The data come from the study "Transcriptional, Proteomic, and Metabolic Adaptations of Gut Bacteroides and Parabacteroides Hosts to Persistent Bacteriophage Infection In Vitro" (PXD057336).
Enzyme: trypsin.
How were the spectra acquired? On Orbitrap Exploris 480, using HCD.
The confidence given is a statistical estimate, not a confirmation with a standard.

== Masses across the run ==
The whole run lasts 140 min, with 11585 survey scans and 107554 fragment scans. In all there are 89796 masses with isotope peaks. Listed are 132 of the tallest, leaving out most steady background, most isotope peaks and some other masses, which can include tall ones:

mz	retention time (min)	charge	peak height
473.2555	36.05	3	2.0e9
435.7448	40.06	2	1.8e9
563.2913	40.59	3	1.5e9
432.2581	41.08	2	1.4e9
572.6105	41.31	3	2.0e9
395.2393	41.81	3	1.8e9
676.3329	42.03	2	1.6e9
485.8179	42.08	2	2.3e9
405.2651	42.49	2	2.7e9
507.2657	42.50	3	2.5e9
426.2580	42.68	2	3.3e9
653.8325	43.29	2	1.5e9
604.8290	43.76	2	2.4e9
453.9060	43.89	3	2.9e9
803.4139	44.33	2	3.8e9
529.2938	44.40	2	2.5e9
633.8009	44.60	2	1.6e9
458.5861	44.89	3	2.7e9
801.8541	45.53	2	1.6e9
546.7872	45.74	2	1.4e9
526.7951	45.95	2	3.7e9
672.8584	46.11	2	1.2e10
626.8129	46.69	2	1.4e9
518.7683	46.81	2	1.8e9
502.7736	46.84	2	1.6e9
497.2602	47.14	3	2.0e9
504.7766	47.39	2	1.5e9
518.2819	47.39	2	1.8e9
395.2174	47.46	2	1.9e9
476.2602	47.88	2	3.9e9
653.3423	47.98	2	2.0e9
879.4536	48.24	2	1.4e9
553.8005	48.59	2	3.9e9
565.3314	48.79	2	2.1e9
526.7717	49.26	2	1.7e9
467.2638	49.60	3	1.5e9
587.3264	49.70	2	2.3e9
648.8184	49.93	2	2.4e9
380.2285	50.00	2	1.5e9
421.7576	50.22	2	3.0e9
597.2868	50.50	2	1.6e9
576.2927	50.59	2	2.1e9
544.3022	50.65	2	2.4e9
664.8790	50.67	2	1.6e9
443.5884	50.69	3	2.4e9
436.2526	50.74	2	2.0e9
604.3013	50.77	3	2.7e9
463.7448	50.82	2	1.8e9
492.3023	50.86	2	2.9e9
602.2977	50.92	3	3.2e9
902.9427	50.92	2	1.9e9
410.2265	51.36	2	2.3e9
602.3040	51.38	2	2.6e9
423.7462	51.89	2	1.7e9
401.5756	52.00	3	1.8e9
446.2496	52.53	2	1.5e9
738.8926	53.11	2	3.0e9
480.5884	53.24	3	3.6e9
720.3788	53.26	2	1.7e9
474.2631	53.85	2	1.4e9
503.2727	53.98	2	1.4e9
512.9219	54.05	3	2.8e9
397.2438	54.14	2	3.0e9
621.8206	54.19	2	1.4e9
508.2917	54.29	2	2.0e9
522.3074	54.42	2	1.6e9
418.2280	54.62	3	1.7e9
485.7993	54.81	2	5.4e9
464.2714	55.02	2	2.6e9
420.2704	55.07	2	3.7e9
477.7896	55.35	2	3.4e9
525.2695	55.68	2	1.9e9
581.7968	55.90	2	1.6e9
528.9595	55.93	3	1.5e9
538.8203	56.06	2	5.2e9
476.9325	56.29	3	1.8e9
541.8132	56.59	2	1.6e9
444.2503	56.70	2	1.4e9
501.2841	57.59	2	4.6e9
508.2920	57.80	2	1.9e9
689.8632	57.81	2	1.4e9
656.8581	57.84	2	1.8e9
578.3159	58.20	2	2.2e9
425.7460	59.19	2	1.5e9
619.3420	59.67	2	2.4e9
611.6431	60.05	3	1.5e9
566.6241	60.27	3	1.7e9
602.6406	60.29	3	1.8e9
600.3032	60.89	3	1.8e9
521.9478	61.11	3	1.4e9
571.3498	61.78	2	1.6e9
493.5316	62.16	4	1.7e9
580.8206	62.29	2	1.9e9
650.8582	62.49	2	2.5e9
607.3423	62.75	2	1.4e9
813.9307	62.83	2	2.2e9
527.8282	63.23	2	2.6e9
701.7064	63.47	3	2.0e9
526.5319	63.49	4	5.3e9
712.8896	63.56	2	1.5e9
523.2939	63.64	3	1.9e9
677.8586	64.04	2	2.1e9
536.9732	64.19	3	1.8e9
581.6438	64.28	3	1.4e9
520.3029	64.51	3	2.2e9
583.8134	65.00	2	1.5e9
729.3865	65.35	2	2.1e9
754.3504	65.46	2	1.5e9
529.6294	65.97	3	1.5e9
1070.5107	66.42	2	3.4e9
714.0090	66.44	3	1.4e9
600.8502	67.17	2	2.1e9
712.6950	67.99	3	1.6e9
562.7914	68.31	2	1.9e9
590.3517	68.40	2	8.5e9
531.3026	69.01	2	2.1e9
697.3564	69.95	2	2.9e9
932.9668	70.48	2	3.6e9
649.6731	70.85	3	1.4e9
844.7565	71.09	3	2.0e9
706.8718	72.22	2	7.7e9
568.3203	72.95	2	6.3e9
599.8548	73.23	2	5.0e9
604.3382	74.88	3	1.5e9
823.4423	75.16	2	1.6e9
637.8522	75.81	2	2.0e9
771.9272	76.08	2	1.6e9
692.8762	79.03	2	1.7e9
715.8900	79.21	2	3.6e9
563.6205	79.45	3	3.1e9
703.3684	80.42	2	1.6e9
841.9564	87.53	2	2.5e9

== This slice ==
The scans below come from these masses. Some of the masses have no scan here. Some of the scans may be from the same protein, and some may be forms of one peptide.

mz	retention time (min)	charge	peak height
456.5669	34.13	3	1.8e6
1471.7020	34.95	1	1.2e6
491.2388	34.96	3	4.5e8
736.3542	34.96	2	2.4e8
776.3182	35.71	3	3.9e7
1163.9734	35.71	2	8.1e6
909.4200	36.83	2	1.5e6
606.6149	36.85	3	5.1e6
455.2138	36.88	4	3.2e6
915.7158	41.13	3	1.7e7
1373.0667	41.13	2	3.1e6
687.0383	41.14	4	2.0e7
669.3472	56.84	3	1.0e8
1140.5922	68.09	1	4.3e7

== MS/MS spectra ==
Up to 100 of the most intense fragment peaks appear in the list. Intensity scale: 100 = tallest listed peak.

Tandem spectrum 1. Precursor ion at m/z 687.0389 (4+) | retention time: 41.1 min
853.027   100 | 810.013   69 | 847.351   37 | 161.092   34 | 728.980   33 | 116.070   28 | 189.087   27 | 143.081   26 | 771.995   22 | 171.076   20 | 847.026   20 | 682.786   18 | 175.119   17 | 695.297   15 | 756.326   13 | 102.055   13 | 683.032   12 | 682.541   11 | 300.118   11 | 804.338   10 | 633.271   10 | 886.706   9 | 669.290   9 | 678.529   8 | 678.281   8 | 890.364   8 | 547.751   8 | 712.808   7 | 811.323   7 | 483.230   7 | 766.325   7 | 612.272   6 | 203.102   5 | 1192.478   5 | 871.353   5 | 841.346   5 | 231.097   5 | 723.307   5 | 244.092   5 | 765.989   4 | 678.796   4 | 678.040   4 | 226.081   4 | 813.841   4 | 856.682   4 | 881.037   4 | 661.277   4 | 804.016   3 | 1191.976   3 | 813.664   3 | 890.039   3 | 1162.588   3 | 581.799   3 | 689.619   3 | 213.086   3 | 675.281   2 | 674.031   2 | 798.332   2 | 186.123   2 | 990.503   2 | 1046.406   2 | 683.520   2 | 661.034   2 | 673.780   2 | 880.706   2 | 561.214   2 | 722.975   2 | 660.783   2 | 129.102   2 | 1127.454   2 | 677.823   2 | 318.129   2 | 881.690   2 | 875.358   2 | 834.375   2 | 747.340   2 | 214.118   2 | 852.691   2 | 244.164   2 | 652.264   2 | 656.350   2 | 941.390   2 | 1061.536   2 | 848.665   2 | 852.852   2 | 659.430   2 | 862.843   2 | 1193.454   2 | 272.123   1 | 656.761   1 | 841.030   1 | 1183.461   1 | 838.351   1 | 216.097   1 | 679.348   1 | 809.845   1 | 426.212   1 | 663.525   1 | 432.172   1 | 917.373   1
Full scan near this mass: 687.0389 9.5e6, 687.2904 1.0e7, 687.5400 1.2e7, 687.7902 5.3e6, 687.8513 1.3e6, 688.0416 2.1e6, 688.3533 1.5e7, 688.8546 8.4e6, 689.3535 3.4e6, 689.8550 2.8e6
Labelled peaks: y1 175.119 | y7^2+ 426.212 | y8^2+ 483.230 | y9^2+ 547.751 | y10^2+ 612.272 | y11^2+ 669.290 | y12^2+ 712.808 | y13^2+ 756.326 | y14^2+ 813.841 | y15^2+ 871.353 | y16^3+ 633.271 | y17^3+ 695.297 | y18^3+ 728.980 | y19^3+ 771.995 | y20^3+ 810.013 | y21^3+ 853.027 | y22^3+ 886.706 | b2 189.087 | b3 318.129 | b4 432.172 | b5 561.214 | y11-17^2+ 660.783 | y15-17^2+ 862.843 | b2-18 171.076 | b3-18 300.118 | b11-18^2+ 652.264 | a2 161.092 | p-18^4+ 682.541 | p-17^4+ 682.786 | internal TE-28 203.102 | internal TE-18 213.086 | internal EN-28 216.097 | internal EN-18 226.081 | internal TE 231.097 | internal EN 244.092 | immonium E 102.055 | p-17^4+ iso1 683.032
Candidates:
1. STENETWRDDSSNEENSGNRFDR	near certain
Source protein: Pseudouridine synthase (DWX27_21615, A0A3E4KPQ3, Bacteroides intestinalis)

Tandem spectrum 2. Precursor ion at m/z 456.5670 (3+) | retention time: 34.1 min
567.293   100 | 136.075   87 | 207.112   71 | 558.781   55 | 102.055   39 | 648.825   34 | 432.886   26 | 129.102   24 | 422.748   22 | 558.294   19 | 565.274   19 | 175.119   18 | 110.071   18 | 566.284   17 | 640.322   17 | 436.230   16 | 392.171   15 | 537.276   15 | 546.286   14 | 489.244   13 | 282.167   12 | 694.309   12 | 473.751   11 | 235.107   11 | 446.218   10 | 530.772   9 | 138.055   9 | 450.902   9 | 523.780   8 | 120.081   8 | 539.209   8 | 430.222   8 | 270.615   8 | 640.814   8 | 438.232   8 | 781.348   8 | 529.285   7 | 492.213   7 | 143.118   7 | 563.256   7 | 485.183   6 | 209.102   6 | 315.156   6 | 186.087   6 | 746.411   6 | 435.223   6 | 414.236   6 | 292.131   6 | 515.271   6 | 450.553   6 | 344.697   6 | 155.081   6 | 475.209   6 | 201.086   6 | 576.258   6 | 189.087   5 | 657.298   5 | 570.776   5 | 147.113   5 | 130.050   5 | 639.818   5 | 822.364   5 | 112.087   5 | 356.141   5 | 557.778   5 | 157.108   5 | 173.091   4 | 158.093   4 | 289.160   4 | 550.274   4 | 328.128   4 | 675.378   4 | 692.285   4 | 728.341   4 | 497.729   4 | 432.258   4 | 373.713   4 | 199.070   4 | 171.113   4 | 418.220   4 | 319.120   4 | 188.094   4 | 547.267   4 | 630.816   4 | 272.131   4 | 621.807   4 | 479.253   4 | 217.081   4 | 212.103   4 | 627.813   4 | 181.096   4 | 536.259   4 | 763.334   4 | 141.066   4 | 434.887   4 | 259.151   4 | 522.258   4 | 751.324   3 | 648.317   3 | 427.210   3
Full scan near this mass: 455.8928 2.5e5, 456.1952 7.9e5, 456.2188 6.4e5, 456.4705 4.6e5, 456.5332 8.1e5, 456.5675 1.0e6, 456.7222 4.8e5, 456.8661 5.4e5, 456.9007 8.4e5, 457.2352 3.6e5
Labelled peaks: y1 175.119 | y5^2+ 344.697 | y6^2+ 422.748 | y8^2+ 523.780 | y9^2+ 567.293 | y10^2+ 648.825 | y10^3+ 432.886 | b2 235.107 | y1-18 157.108 | y1-17 158.093 | y6-17^2+ 414.236 | y9-18^2+ 558.294 | y9-17^2+ 558.781 | y10-18^2+ 639.818 | a2 207.112 | immonium R-17 112.087 | immonium Y 136.075
Candidates:
1. AYSSDRPYRPR	near certain
Source protein: Pseudouridine synthase (DWX27_21615, A0A3E4KPQ3, Bacteroides intestinalis)
Another precursor seems to contribute: HAM(+15.99)ETSEEFNR/3 at m/z 456.19, with b2 209.102 | y2 289.160 | b3 356.141 | y3 436.230 | b4 485.183 | y4 565.274 | y6 781.348

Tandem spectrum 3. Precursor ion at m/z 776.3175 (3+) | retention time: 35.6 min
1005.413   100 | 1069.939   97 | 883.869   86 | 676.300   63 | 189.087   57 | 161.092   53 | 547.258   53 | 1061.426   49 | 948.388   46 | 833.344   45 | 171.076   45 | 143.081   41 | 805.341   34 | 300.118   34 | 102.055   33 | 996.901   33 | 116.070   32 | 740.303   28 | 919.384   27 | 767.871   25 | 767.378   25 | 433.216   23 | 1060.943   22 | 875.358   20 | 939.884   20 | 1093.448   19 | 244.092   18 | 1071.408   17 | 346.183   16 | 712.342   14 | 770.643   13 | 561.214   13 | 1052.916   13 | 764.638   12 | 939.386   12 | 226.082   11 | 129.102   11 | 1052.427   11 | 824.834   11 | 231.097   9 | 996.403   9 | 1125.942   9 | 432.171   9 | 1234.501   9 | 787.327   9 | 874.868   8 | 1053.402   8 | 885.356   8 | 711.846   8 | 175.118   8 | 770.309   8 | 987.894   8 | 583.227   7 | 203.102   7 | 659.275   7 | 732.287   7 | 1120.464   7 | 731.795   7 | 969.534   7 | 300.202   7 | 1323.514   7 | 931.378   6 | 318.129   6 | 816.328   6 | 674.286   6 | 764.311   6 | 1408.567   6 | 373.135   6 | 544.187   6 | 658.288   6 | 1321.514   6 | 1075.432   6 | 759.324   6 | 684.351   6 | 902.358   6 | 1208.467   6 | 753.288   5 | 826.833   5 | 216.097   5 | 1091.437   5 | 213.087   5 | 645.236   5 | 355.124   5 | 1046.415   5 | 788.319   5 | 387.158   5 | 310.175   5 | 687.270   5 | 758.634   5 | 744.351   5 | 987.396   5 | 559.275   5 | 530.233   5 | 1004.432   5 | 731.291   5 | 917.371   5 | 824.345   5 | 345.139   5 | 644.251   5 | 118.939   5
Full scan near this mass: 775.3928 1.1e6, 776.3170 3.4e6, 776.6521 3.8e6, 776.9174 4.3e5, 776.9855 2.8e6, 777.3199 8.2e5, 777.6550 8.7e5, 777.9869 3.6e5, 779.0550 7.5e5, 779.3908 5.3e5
Relative to scan 1, the neutral mass is about 418.20 Da lighter. Recurring here: scan 1's b2, b3, b4, b5 and y1.
Labelled peaks: y1 175.118 | y3 346.183 | y4 433.216 | y5 547.258 | y6 676.300 | y7 805.341 | y8 919.384 | y10 1093.448 | y11 1208.467 | y12 1323.514 | y13^2+ 740.303 | y14^2+ 833.344 | y15^2+ 883.869 | y16^2+ 948.388 | y17^2+ 1005.413 | y18^2+ 1069.939 | y19^2+ 1120.464 | b2 189.087 | b3 318.129 | b4 432.171 | b5 561.214 | b8 1004.432 | b10 1234.501 | b11 1321.514 | b12 1408.567 | y5-17 530.233 | y6-18 658.288 | y6-17 659.275 | y7-18 787.327 | y7-17 788.319 | y8-17 902.358 | y10-18 1075.432 | y13-18^2+ 731.291 | y13-17^2+ 731.795 | y14-18^2+ 824.345 | y14-17^2+ 824.834 | y15-18^2+ 874.868 | y15-17^2+ 875.358 | y16-18^2+ 939.386 | y16-17^2+ 939.884 | y17-18^2+ 996.403 | y17-17^2+ 996.901 | y18-17^2+ 1061.426 | b2-18 171.076 | b3-18 300.118 | b5-17 544.187 | b6-18 644.251 | b6-17 645.236 | b13-17^2+ 753.288 | a2 161.092 | p-18^3+ 770.309 | p-17^3+ 770.643 | internal TE-28 203.102 | internal TE-18 213.087 | internal EN-28 216.097 | internal EN-18 226.082 | internal TE 231.097 | internal EN 244.092 | internal TEN 345.139 | internal ENE-18 355.124 | internal ENE 373.135 | immonium E 102.055
Candidates:
1. STENETWRDDSSNEENSGNR	near certain
Source protein: Pseudouridine synthase (DWX27_21615, A0A3E4KPQ3, Bacteroides intestinalis)

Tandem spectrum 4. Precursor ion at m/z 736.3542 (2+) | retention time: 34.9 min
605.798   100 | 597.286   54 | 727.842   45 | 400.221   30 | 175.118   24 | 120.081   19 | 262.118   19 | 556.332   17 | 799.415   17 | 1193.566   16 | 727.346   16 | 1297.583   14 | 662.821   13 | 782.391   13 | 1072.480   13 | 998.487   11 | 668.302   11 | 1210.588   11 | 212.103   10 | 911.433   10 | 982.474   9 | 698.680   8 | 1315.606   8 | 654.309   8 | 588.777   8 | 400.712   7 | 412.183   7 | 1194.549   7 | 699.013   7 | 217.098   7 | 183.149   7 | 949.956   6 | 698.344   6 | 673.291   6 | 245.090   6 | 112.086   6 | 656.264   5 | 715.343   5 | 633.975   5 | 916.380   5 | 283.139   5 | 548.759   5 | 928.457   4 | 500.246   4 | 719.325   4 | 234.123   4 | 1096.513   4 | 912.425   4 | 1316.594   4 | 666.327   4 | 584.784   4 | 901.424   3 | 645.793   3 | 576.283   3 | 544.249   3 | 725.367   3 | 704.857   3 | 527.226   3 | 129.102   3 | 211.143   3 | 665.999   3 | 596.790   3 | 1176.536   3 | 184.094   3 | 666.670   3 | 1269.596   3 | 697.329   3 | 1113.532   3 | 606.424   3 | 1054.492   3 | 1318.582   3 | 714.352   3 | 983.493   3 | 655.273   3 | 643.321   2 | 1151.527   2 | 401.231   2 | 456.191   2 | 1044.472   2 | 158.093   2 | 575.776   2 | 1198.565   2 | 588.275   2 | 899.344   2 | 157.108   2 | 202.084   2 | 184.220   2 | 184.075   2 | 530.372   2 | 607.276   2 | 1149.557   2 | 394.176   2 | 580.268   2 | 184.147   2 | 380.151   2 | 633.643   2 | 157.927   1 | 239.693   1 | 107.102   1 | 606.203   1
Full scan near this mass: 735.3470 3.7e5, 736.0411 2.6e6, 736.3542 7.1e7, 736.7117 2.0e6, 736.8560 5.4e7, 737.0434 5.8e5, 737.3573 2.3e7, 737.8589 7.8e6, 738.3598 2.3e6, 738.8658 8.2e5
Labelled peaks: y1 175.118 | y4 556.332 | y7 799.415 | y8 928.457 | y9^2+ 500.246 | y10 1113.532 | y11 1210.588 | y11^2+ 605.798 | y12^2+ 662.821 | b2 262.118 | b5 544.249 | b6 673.291 | b9 916.380 | b10 1072.480 | b12 1297.583 | y1-18 157.108 | y1-17 158.093 | y6-17 725.367 | y7-17 782.391 | y8-17 911.433 | y9-17 982.474 | y10-17 1096.513 | y10-17^2+ 548.759 | y11-17 1193.566 | y11-18^2+ 596.790 | y11-17^2+ 597.286 | y12-17^2+ 654.309 | b2-17 245.090 | b4-17 456.191 | b5-17 527.226 | b6-17 656.264 | b9-17 899.344 | b11-18 1151.527 | a2 234.123 | a12 1269.596 | p-18^2+ 727.346 | p-17^2+ 727.842 | internal NP 212.103 | internal PNA 283.139 | internal PNAE 412.183 | immonium R-17 112.086 | immonium F 120.081
Candidates:
1. FNPNAEGGERPQR	near certain
Source protein: Pseudouridine synthase (DWX27_21615, A0A3E4KPQ3, Bacteroides intestinalis)

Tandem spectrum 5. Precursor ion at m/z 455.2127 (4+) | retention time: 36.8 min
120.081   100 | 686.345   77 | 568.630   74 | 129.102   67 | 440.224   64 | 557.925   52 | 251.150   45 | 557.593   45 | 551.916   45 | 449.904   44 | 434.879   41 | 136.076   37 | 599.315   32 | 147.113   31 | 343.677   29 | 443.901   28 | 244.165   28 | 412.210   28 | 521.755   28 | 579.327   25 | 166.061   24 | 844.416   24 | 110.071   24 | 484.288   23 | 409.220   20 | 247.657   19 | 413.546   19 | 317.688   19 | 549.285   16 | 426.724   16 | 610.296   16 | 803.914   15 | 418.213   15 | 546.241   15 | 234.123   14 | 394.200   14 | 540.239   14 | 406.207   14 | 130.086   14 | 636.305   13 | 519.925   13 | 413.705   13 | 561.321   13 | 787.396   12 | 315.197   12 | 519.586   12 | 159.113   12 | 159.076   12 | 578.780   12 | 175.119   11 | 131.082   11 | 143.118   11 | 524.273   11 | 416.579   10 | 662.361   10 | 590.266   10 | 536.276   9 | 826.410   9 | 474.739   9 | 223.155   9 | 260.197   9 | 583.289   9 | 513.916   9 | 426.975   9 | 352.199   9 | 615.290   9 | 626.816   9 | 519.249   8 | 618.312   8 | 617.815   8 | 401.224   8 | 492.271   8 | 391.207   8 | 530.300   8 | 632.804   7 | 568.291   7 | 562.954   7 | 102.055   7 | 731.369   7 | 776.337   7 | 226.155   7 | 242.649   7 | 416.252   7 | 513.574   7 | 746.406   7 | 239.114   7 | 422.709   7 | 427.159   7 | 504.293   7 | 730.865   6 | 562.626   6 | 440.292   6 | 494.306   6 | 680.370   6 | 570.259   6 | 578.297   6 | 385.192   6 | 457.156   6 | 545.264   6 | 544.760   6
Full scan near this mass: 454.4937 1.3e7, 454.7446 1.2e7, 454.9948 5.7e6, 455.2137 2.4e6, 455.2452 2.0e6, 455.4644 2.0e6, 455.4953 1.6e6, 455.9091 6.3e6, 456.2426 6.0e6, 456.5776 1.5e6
Labelled peaks: y1 175.119 | y5 636.305 | y7^2+ 440.224 | y8^2+ 521.755 | y9^2+ 578.780 | y12^3+ 519.249 | y13^3+ 557.593 | b6 776.337 | y9-17^2+ 570.259 | a3 391.207 | immonium E 102.055 | immonium F 120.081 | immonium Y 136.076 | y12^3+ iso1 519.586 | y12^3+ iso2 519.925 | y13^3+ iso1 557.925
Candidates:
1. FDRENNYSRPSYNR	near certain
Source protein: Pseudouridine synthase (DWX27_21615, A0A3E4KPQ3, Bacteroides intestinalis)
Another precursor seems to contribute: IHTGIGTSDSHIK/3 at m/z 455.91, with y1 147.113 | b2 251.150 | y2 260.197 | b3 352.199 | b4 409.220 | y4 484.288 | b6 579.327 | y5 599.315 | b7 680.370 | y6 686.345 | y7 787.396 | y8 844.416

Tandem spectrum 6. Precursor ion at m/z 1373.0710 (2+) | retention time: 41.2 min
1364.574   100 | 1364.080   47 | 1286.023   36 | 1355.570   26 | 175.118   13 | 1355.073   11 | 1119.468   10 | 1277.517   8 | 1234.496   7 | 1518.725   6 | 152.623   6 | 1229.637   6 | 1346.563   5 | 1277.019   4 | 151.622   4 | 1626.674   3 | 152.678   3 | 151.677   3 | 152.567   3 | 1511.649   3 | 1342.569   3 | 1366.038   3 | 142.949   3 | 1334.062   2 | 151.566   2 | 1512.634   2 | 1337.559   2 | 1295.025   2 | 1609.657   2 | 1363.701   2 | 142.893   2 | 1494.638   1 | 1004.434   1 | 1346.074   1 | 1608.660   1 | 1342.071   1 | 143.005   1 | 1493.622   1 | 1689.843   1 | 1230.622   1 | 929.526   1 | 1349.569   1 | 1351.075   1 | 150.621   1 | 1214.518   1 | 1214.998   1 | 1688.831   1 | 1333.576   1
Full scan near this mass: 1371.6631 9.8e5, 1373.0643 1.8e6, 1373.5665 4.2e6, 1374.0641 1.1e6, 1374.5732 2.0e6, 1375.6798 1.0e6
Relative to scan 3, this peptide measures about 418.20 Da heavier. Recurring here: that scan's b8, b10 and y1. Moved by the same mass, divided by the ion's charge: that scan's y10 to 1511.649 (y13 here), y11 to 1626.674 (y14 here), y17^2+ to 1214.518 (y20^2+ here).
Labelled peaks: y1 175.118 | y13 1511.649 | y14 1626.674 | y20^2+ 1214.518 | b8 1004.434 | b9 1119.468 | b10 1234.496 | b22^2+ 1286.023 | y13-18 1493.622 | y13-17 1494.638 | y14-18 1608.660 | y14-17 1609.657 | b22-18^2+ 1277.019 | b22-17^2+ 1277.517 | p-18^2+ 1364.080 | p-17^2+ 1364.574
Candidates:
1. STENETWRDDSSNEENSGNRFDR	very likely
Source protein: Pseudouridine synthase (DWX27_21615, A0A3E4KPQ3, Bacteroides intestinalis)

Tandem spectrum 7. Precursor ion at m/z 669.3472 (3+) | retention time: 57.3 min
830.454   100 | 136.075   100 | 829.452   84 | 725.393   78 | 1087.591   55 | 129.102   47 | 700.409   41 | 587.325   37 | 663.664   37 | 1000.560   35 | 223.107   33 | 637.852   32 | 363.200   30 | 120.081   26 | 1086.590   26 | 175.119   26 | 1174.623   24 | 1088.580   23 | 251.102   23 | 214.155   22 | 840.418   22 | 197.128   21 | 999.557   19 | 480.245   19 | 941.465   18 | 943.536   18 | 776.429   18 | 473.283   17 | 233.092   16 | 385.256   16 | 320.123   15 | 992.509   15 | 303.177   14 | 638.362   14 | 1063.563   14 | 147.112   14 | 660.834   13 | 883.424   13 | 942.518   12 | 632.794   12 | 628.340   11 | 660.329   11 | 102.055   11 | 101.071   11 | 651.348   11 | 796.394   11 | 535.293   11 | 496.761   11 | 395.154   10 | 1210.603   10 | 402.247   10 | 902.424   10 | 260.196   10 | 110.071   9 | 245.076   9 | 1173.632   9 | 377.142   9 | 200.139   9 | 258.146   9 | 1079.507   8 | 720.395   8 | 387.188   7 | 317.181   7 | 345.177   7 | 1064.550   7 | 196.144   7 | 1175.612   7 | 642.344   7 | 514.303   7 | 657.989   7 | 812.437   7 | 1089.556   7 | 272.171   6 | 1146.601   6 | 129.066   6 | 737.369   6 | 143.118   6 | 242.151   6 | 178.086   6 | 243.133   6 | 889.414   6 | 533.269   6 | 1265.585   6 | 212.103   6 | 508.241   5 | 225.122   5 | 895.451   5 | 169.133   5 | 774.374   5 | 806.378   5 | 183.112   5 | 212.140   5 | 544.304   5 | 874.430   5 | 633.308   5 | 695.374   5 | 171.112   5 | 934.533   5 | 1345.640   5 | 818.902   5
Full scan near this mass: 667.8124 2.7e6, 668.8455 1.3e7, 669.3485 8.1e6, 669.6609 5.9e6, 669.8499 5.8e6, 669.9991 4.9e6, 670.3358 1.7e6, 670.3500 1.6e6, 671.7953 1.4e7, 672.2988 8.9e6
Labelled peaks: y1 175.119 | y3 385.256 | y4 514.303 | y5 628.340 | y6 725.393 | y6^2+ 363.200 | y7 840.418 | b2 242.151 | b2-17 225.122 | b6-17 774.374 | b7-17 902.424 | a1 101.071 | a2 214.155 | internal KEQF 533.269 | immonium E 102.055 | immonium F 120.081 | immonium Y 136.075
Candidates:
1. QIEYKEQFVDPNEPIR isolated at M+1	likely
2. Q(+0.98)IEYKEQFVDPNEPIR	long shot
The 1 Da shift has two readings: isotope or deamidation.
Source protein: a variant or close relative of Pseudouridine synthase (DWX27_21615, A0A3E4KPQ3, Bacteroides intestinalis)

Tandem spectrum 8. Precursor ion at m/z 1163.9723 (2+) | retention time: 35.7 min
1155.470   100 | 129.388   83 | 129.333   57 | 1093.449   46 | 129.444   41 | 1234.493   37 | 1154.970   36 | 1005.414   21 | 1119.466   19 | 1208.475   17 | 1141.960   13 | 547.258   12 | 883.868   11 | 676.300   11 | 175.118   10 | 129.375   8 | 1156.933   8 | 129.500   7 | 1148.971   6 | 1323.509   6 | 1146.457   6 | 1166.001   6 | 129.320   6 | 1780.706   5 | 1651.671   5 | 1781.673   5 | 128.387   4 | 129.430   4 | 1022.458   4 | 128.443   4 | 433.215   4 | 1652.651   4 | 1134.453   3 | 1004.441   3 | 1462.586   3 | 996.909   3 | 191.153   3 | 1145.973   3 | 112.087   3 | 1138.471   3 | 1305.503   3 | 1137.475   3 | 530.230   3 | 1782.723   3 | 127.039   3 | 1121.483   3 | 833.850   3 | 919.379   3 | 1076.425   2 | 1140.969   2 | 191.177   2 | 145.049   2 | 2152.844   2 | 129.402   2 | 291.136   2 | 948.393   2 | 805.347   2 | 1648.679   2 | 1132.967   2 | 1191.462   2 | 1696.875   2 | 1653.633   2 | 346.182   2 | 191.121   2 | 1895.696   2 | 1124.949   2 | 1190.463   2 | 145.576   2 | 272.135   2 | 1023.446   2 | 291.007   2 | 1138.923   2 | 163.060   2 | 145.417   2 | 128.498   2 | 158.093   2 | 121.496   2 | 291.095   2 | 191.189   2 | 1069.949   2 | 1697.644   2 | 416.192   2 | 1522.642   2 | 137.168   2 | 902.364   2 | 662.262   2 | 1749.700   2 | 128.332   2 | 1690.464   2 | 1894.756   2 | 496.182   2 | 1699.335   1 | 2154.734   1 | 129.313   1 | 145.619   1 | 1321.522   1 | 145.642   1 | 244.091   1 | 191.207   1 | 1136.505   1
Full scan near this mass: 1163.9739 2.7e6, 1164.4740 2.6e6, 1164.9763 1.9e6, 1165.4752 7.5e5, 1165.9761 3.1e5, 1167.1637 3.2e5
Same neutral mass as scan 3, at another charge and at about the same time. Shared peaks include scan 3's y7, y8, y10, y11, y12, y15^2+, y16^2+ and y17^2+.
Labelled peaks: y1 175.118 | y3 346.182 | y4 433.215 | y5 547.258 | y6 676.300 | y7 805.347 | y8 919.379 | y10 1093.449 | y11 1208.475 | y12 1323.509 | y15^2+ 883.868 | y16^2+ 948.393 | y17^2+ 1005.414 | b6 662.262 | b8 1004.441 | b9 1119.466 | b10 1234.493 | b11 1321.522 | b15 1780.706 | b16 1894.756 | b19 2152.844 | y1-17 158.093 | y2-17 272.135 | y4-17 416.192 | y5-17 530.230 | y8-17 902.364 | y10-17 1076.425 | y11-18 1190.463 | y11-17 1191.462 | y12-18 1305.503 | y13-17 1462.586 | y14-17 1648.679 | y15-17 1749.700 | y17-17^2+ 996.909 | p-18^2+ 1154.970 | p-17^2+ 1155.470 | internal EN 244.091 | immonium R-17 112.087
Candidates:
1. STENETWRDDSSNEENSGNR	near certain
Source protein: Pseudouridine synthase (DWX27_21615, A0A3E4KPQ3, Bacteroides intestinalis)

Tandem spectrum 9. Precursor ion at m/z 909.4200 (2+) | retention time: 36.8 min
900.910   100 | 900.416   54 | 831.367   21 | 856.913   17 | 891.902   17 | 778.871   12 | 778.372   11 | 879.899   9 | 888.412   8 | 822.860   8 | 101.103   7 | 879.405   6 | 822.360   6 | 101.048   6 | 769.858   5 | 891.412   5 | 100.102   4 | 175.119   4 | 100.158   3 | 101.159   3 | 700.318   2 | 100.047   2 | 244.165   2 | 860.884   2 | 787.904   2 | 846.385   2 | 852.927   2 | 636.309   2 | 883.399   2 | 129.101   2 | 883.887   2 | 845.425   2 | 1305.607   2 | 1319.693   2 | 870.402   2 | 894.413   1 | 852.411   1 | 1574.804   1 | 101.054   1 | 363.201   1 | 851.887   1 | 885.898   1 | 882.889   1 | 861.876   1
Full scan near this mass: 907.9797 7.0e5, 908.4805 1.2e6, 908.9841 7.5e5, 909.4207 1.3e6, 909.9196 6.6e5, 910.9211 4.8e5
Labelled peaks: y1 175.119 | y5 636.309 | y11^2+ 700.318 | y12^2+ 778.372 | b13^2+ 822.360 | y12-17^2+ 769.858 | p-18^2+ 900.416 | p-17^2+ 900.910 | y12^2+ iso1 778.871 | b13^2+ iso1 822.860
Candidates:
1. FDRENNYSRPSYNR	very likely
Source protein: Pseudouridine synthase (DWX27_21615, A0A3E4KPQ3, Bacteroides intestinalis)

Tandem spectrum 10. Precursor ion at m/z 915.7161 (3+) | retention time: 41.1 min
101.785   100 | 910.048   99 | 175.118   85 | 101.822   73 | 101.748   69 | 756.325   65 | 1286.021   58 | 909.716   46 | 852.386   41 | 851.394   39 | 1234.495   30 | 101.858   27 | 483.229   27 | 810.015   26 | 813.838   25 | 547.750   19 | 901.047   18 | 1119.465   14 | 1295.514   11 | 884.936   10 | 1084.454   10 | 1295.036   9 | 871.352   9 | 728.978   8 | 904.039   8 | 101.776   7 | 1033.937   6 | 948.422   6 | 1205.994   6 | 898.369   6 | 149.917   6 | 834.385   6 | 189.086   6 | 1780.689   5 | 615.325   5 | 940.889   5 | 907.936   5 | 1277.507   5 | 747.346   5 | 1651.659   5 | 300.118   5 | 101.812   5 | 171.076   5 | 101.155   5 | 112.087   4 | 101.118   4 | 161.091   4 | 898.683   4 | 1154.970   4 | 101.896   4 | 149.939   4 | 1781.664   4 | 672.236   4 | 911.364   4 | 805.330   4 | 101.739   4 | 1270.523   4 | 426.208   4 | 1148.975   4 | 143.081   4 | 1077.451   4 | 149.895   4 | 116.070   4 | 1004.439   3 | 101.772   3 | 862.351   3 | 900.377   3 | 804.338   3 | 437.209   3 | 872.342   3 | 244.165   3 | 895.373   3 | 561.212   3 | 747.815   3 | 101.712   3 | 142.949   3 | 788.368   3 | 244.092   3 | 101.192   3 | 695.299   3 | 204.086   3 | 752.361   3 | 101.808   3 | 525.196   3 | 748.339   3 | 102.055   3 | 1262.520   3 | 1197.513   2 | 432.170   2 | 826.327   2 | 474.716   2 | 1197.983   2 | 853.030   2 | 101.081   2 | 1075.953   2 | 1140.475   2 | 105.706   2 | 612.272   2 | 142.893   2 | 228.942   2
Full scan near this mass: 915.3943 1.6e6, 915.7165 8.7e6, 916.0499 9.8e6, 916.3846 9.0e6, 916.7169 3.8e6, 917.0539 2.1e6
Same neutral mass as scan 1, at another charge and at about the same time. Shared peaks include that scan's y1, y7^2+, y8^2+, y9^2+, y10^2+, y13^2+, y14^2+ and y15^2+.
Labelled peaks: y1 175.118 | y3 437.209 | y7^2+ 426.208 | y8^2+ 483.229 | y9^2+ 547.750 | y10^2+ 612.272 | y13^2+ 756.325 | y14^2+ 813.838 | y15^2+ 871.352 | b2 189.086 | b4 432.170 | b5 561.212 | b8 1004.439 | b9 1119.465 | b10 1234.495 | b14^2+ 826.327 | b15 1780.689 | b20^2+ 1154.970 | b22^2+ 1286.021 | y6-17 747.346 | y7-17 834.385 | y8-17 948.422 | y8-17^2+ 474.716 | y13-17^2+ 747.815 | y14-17^2+ 805.330 | y15-18^2+ 862.351 | y16-17^2+ 940.889 | y17-17^2+ 1033.937 | y18-17^2+ 1084.454 | y19-17^2+ 1148.975 | y20-17^2+ 1205.994 | y21-17^2+ 1270.523 | b2-18 171.076 | b3-18 300.118 | b22-17^2+ 1277.507 | a2 161.091 | p-18^3+ 909.716 | internal EN 244.092 | immonium E 102.055 | immonium R-17 112.087 | p-18^3+ iso1 910.048
Candidates:
1. STENETWRDDSSNEENSGNRFDR	near certain
Source protein: Pseudouridine synthase (DWX27_21615, A0A3E4KPQ3, Bacteroides intestinalis)

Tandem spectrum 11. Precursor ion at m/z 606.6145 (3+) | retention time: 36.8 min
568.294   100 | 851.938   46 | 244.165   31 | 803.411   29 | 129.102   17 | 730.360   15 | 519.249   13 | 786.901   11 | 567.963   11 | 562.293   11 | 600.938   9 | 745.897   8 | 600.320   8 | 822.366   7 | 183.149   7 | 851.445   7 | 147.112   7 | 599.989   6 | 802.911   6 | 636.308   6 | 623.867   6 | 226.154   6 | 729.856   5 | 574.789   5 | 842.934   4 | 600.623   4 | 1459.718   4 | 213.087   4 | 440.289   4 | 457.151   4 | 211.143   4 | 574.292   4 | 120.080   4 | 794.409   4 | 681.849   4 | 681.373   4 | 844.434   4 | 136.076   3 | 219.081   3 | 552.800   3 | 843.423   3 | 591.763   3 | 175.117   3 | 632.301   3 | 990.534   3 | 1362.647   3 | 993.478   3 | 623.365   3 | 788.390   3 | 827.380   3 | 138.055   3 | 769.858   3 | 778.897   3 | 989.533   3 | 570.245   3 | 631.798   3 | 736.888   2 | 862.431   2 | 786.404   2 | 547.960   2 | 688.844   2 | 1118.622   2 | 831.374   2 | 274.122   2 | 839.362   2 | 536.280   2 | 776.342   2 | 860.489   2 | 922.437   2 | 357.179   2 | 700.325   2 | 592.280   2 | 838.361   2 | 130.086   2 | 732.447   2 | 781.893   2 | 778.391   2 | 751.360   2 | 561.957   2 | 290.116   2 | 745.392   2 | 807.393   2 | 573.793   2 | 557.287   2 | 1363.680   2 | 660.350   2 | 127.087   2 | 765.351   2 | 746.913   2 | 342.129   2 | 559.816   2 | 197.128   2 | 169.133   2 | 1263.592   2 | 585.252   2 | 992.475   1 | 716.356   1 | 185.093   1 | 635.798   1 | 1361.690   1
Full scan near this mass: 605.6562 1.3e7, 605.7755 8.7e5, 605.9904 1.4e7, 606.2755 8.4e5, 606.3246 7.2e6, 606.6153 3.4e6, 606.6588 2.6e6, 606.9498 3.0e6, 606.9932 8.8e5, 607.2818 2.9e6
The same neutral mass as scan 5, in a different charge state and at about the same time. Recurring here: that scan's b6, y1, y5 and y12^3+.
Labelled peaks: y1 175.117 | y5 636.308 | y10^2+ 635.798 | y11^2+ 700.325 | y12^3+ 519.249 | b6 776.342 | b9^2+ 591.763 | b12^2+ 765.351 | b13^2+ 822.366 | y7-17 862.431 | y12-17^2+ 769.858 | y13-17^2+ 827.380 | p-18^3+ 600.623 | p-17^3+ 600.938 | immonium F 120.080 | immonium Y 136.076
Candidates:
1. FDRENNYSRPSYNR	very likely
Source protein: Pseudouridine synthase (DWX27_21615, A0A3E4KPQ3, Bacteroides intestinalis)
Another precursor seems to contribute: LPDEDKKEEYKPVPK/3 at m/z 605.66, with y1 147.112 | b2 211.143 | y2 244.165 | y4 440.289 | b5 570.245 | y7 860.489 | y8 989.533

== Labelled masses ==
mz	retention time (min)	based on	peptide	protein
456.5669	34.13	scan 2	AYSSDRPYRPR	Pseudouridine synthase (A0A3E4KPQ3)
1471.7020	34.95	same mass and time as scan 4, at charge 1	FNPNAEGGERPQR	Pseudouridine synthase (A0A3E4KPQ3)
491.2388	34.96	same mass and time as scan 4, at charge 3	FNPNAEGGERPQR	Pseudouridine synthase (A0A3E4KPQ3)
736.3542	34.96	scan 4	FNPNAEGGERPQR	Pseudouridine synthase (A0A3E4KPQ3)
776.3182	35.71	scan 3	STENETWRDDSSNEENSGNR	Pseudouridine synthase (A0A3E4KPQ3)
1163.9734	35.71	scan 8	STENETWRDDSSNEENSGNR	Pseudouridine synthase (A0A3E4KPQ3)
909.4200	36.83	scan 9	FDRENNYSRPSYNR	Pseudouridine synthase (A0A3E4KPQ3)
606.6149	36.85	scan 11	FDRENNYSRPSYNR	Pseudouridine synthase (A0A3E4KPQ3)
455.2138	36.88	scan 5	FDRENNYSRPSYNR	Pseudouridine synthase (A0A3E4KPQ3)
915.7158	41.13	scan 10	STENETWRDDSSNEENSGNRFDR	Pseudouridine synthase (A0A3E4KPQ3)
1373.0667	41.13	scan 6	STENETWRDDSSNEENSGNRFDR	Pseudouridine synthase (A0A3E4KPQ3)
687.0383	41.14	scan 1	STENETWRDDSSNEENSGNRFDR	Pseudouridine synthase (A0A3E4KPQ3)
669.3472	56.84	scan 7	QIEYKEQFVDPNEPIR isolated at M+1 (uncertain)	a variant or close relative of Pseudouridine synthase (A0A3E4KPQ3)
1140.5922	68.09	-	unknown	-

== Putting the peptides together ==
- Scans 1, 2, 3, 4, 5, 6, 7, 8, 9, 10 and 11: 6 peptides of Pseudouridine synthase (DWX27_21615, A0A3E4KPQ3, Bacteroides intestinalis) or of its close relatives.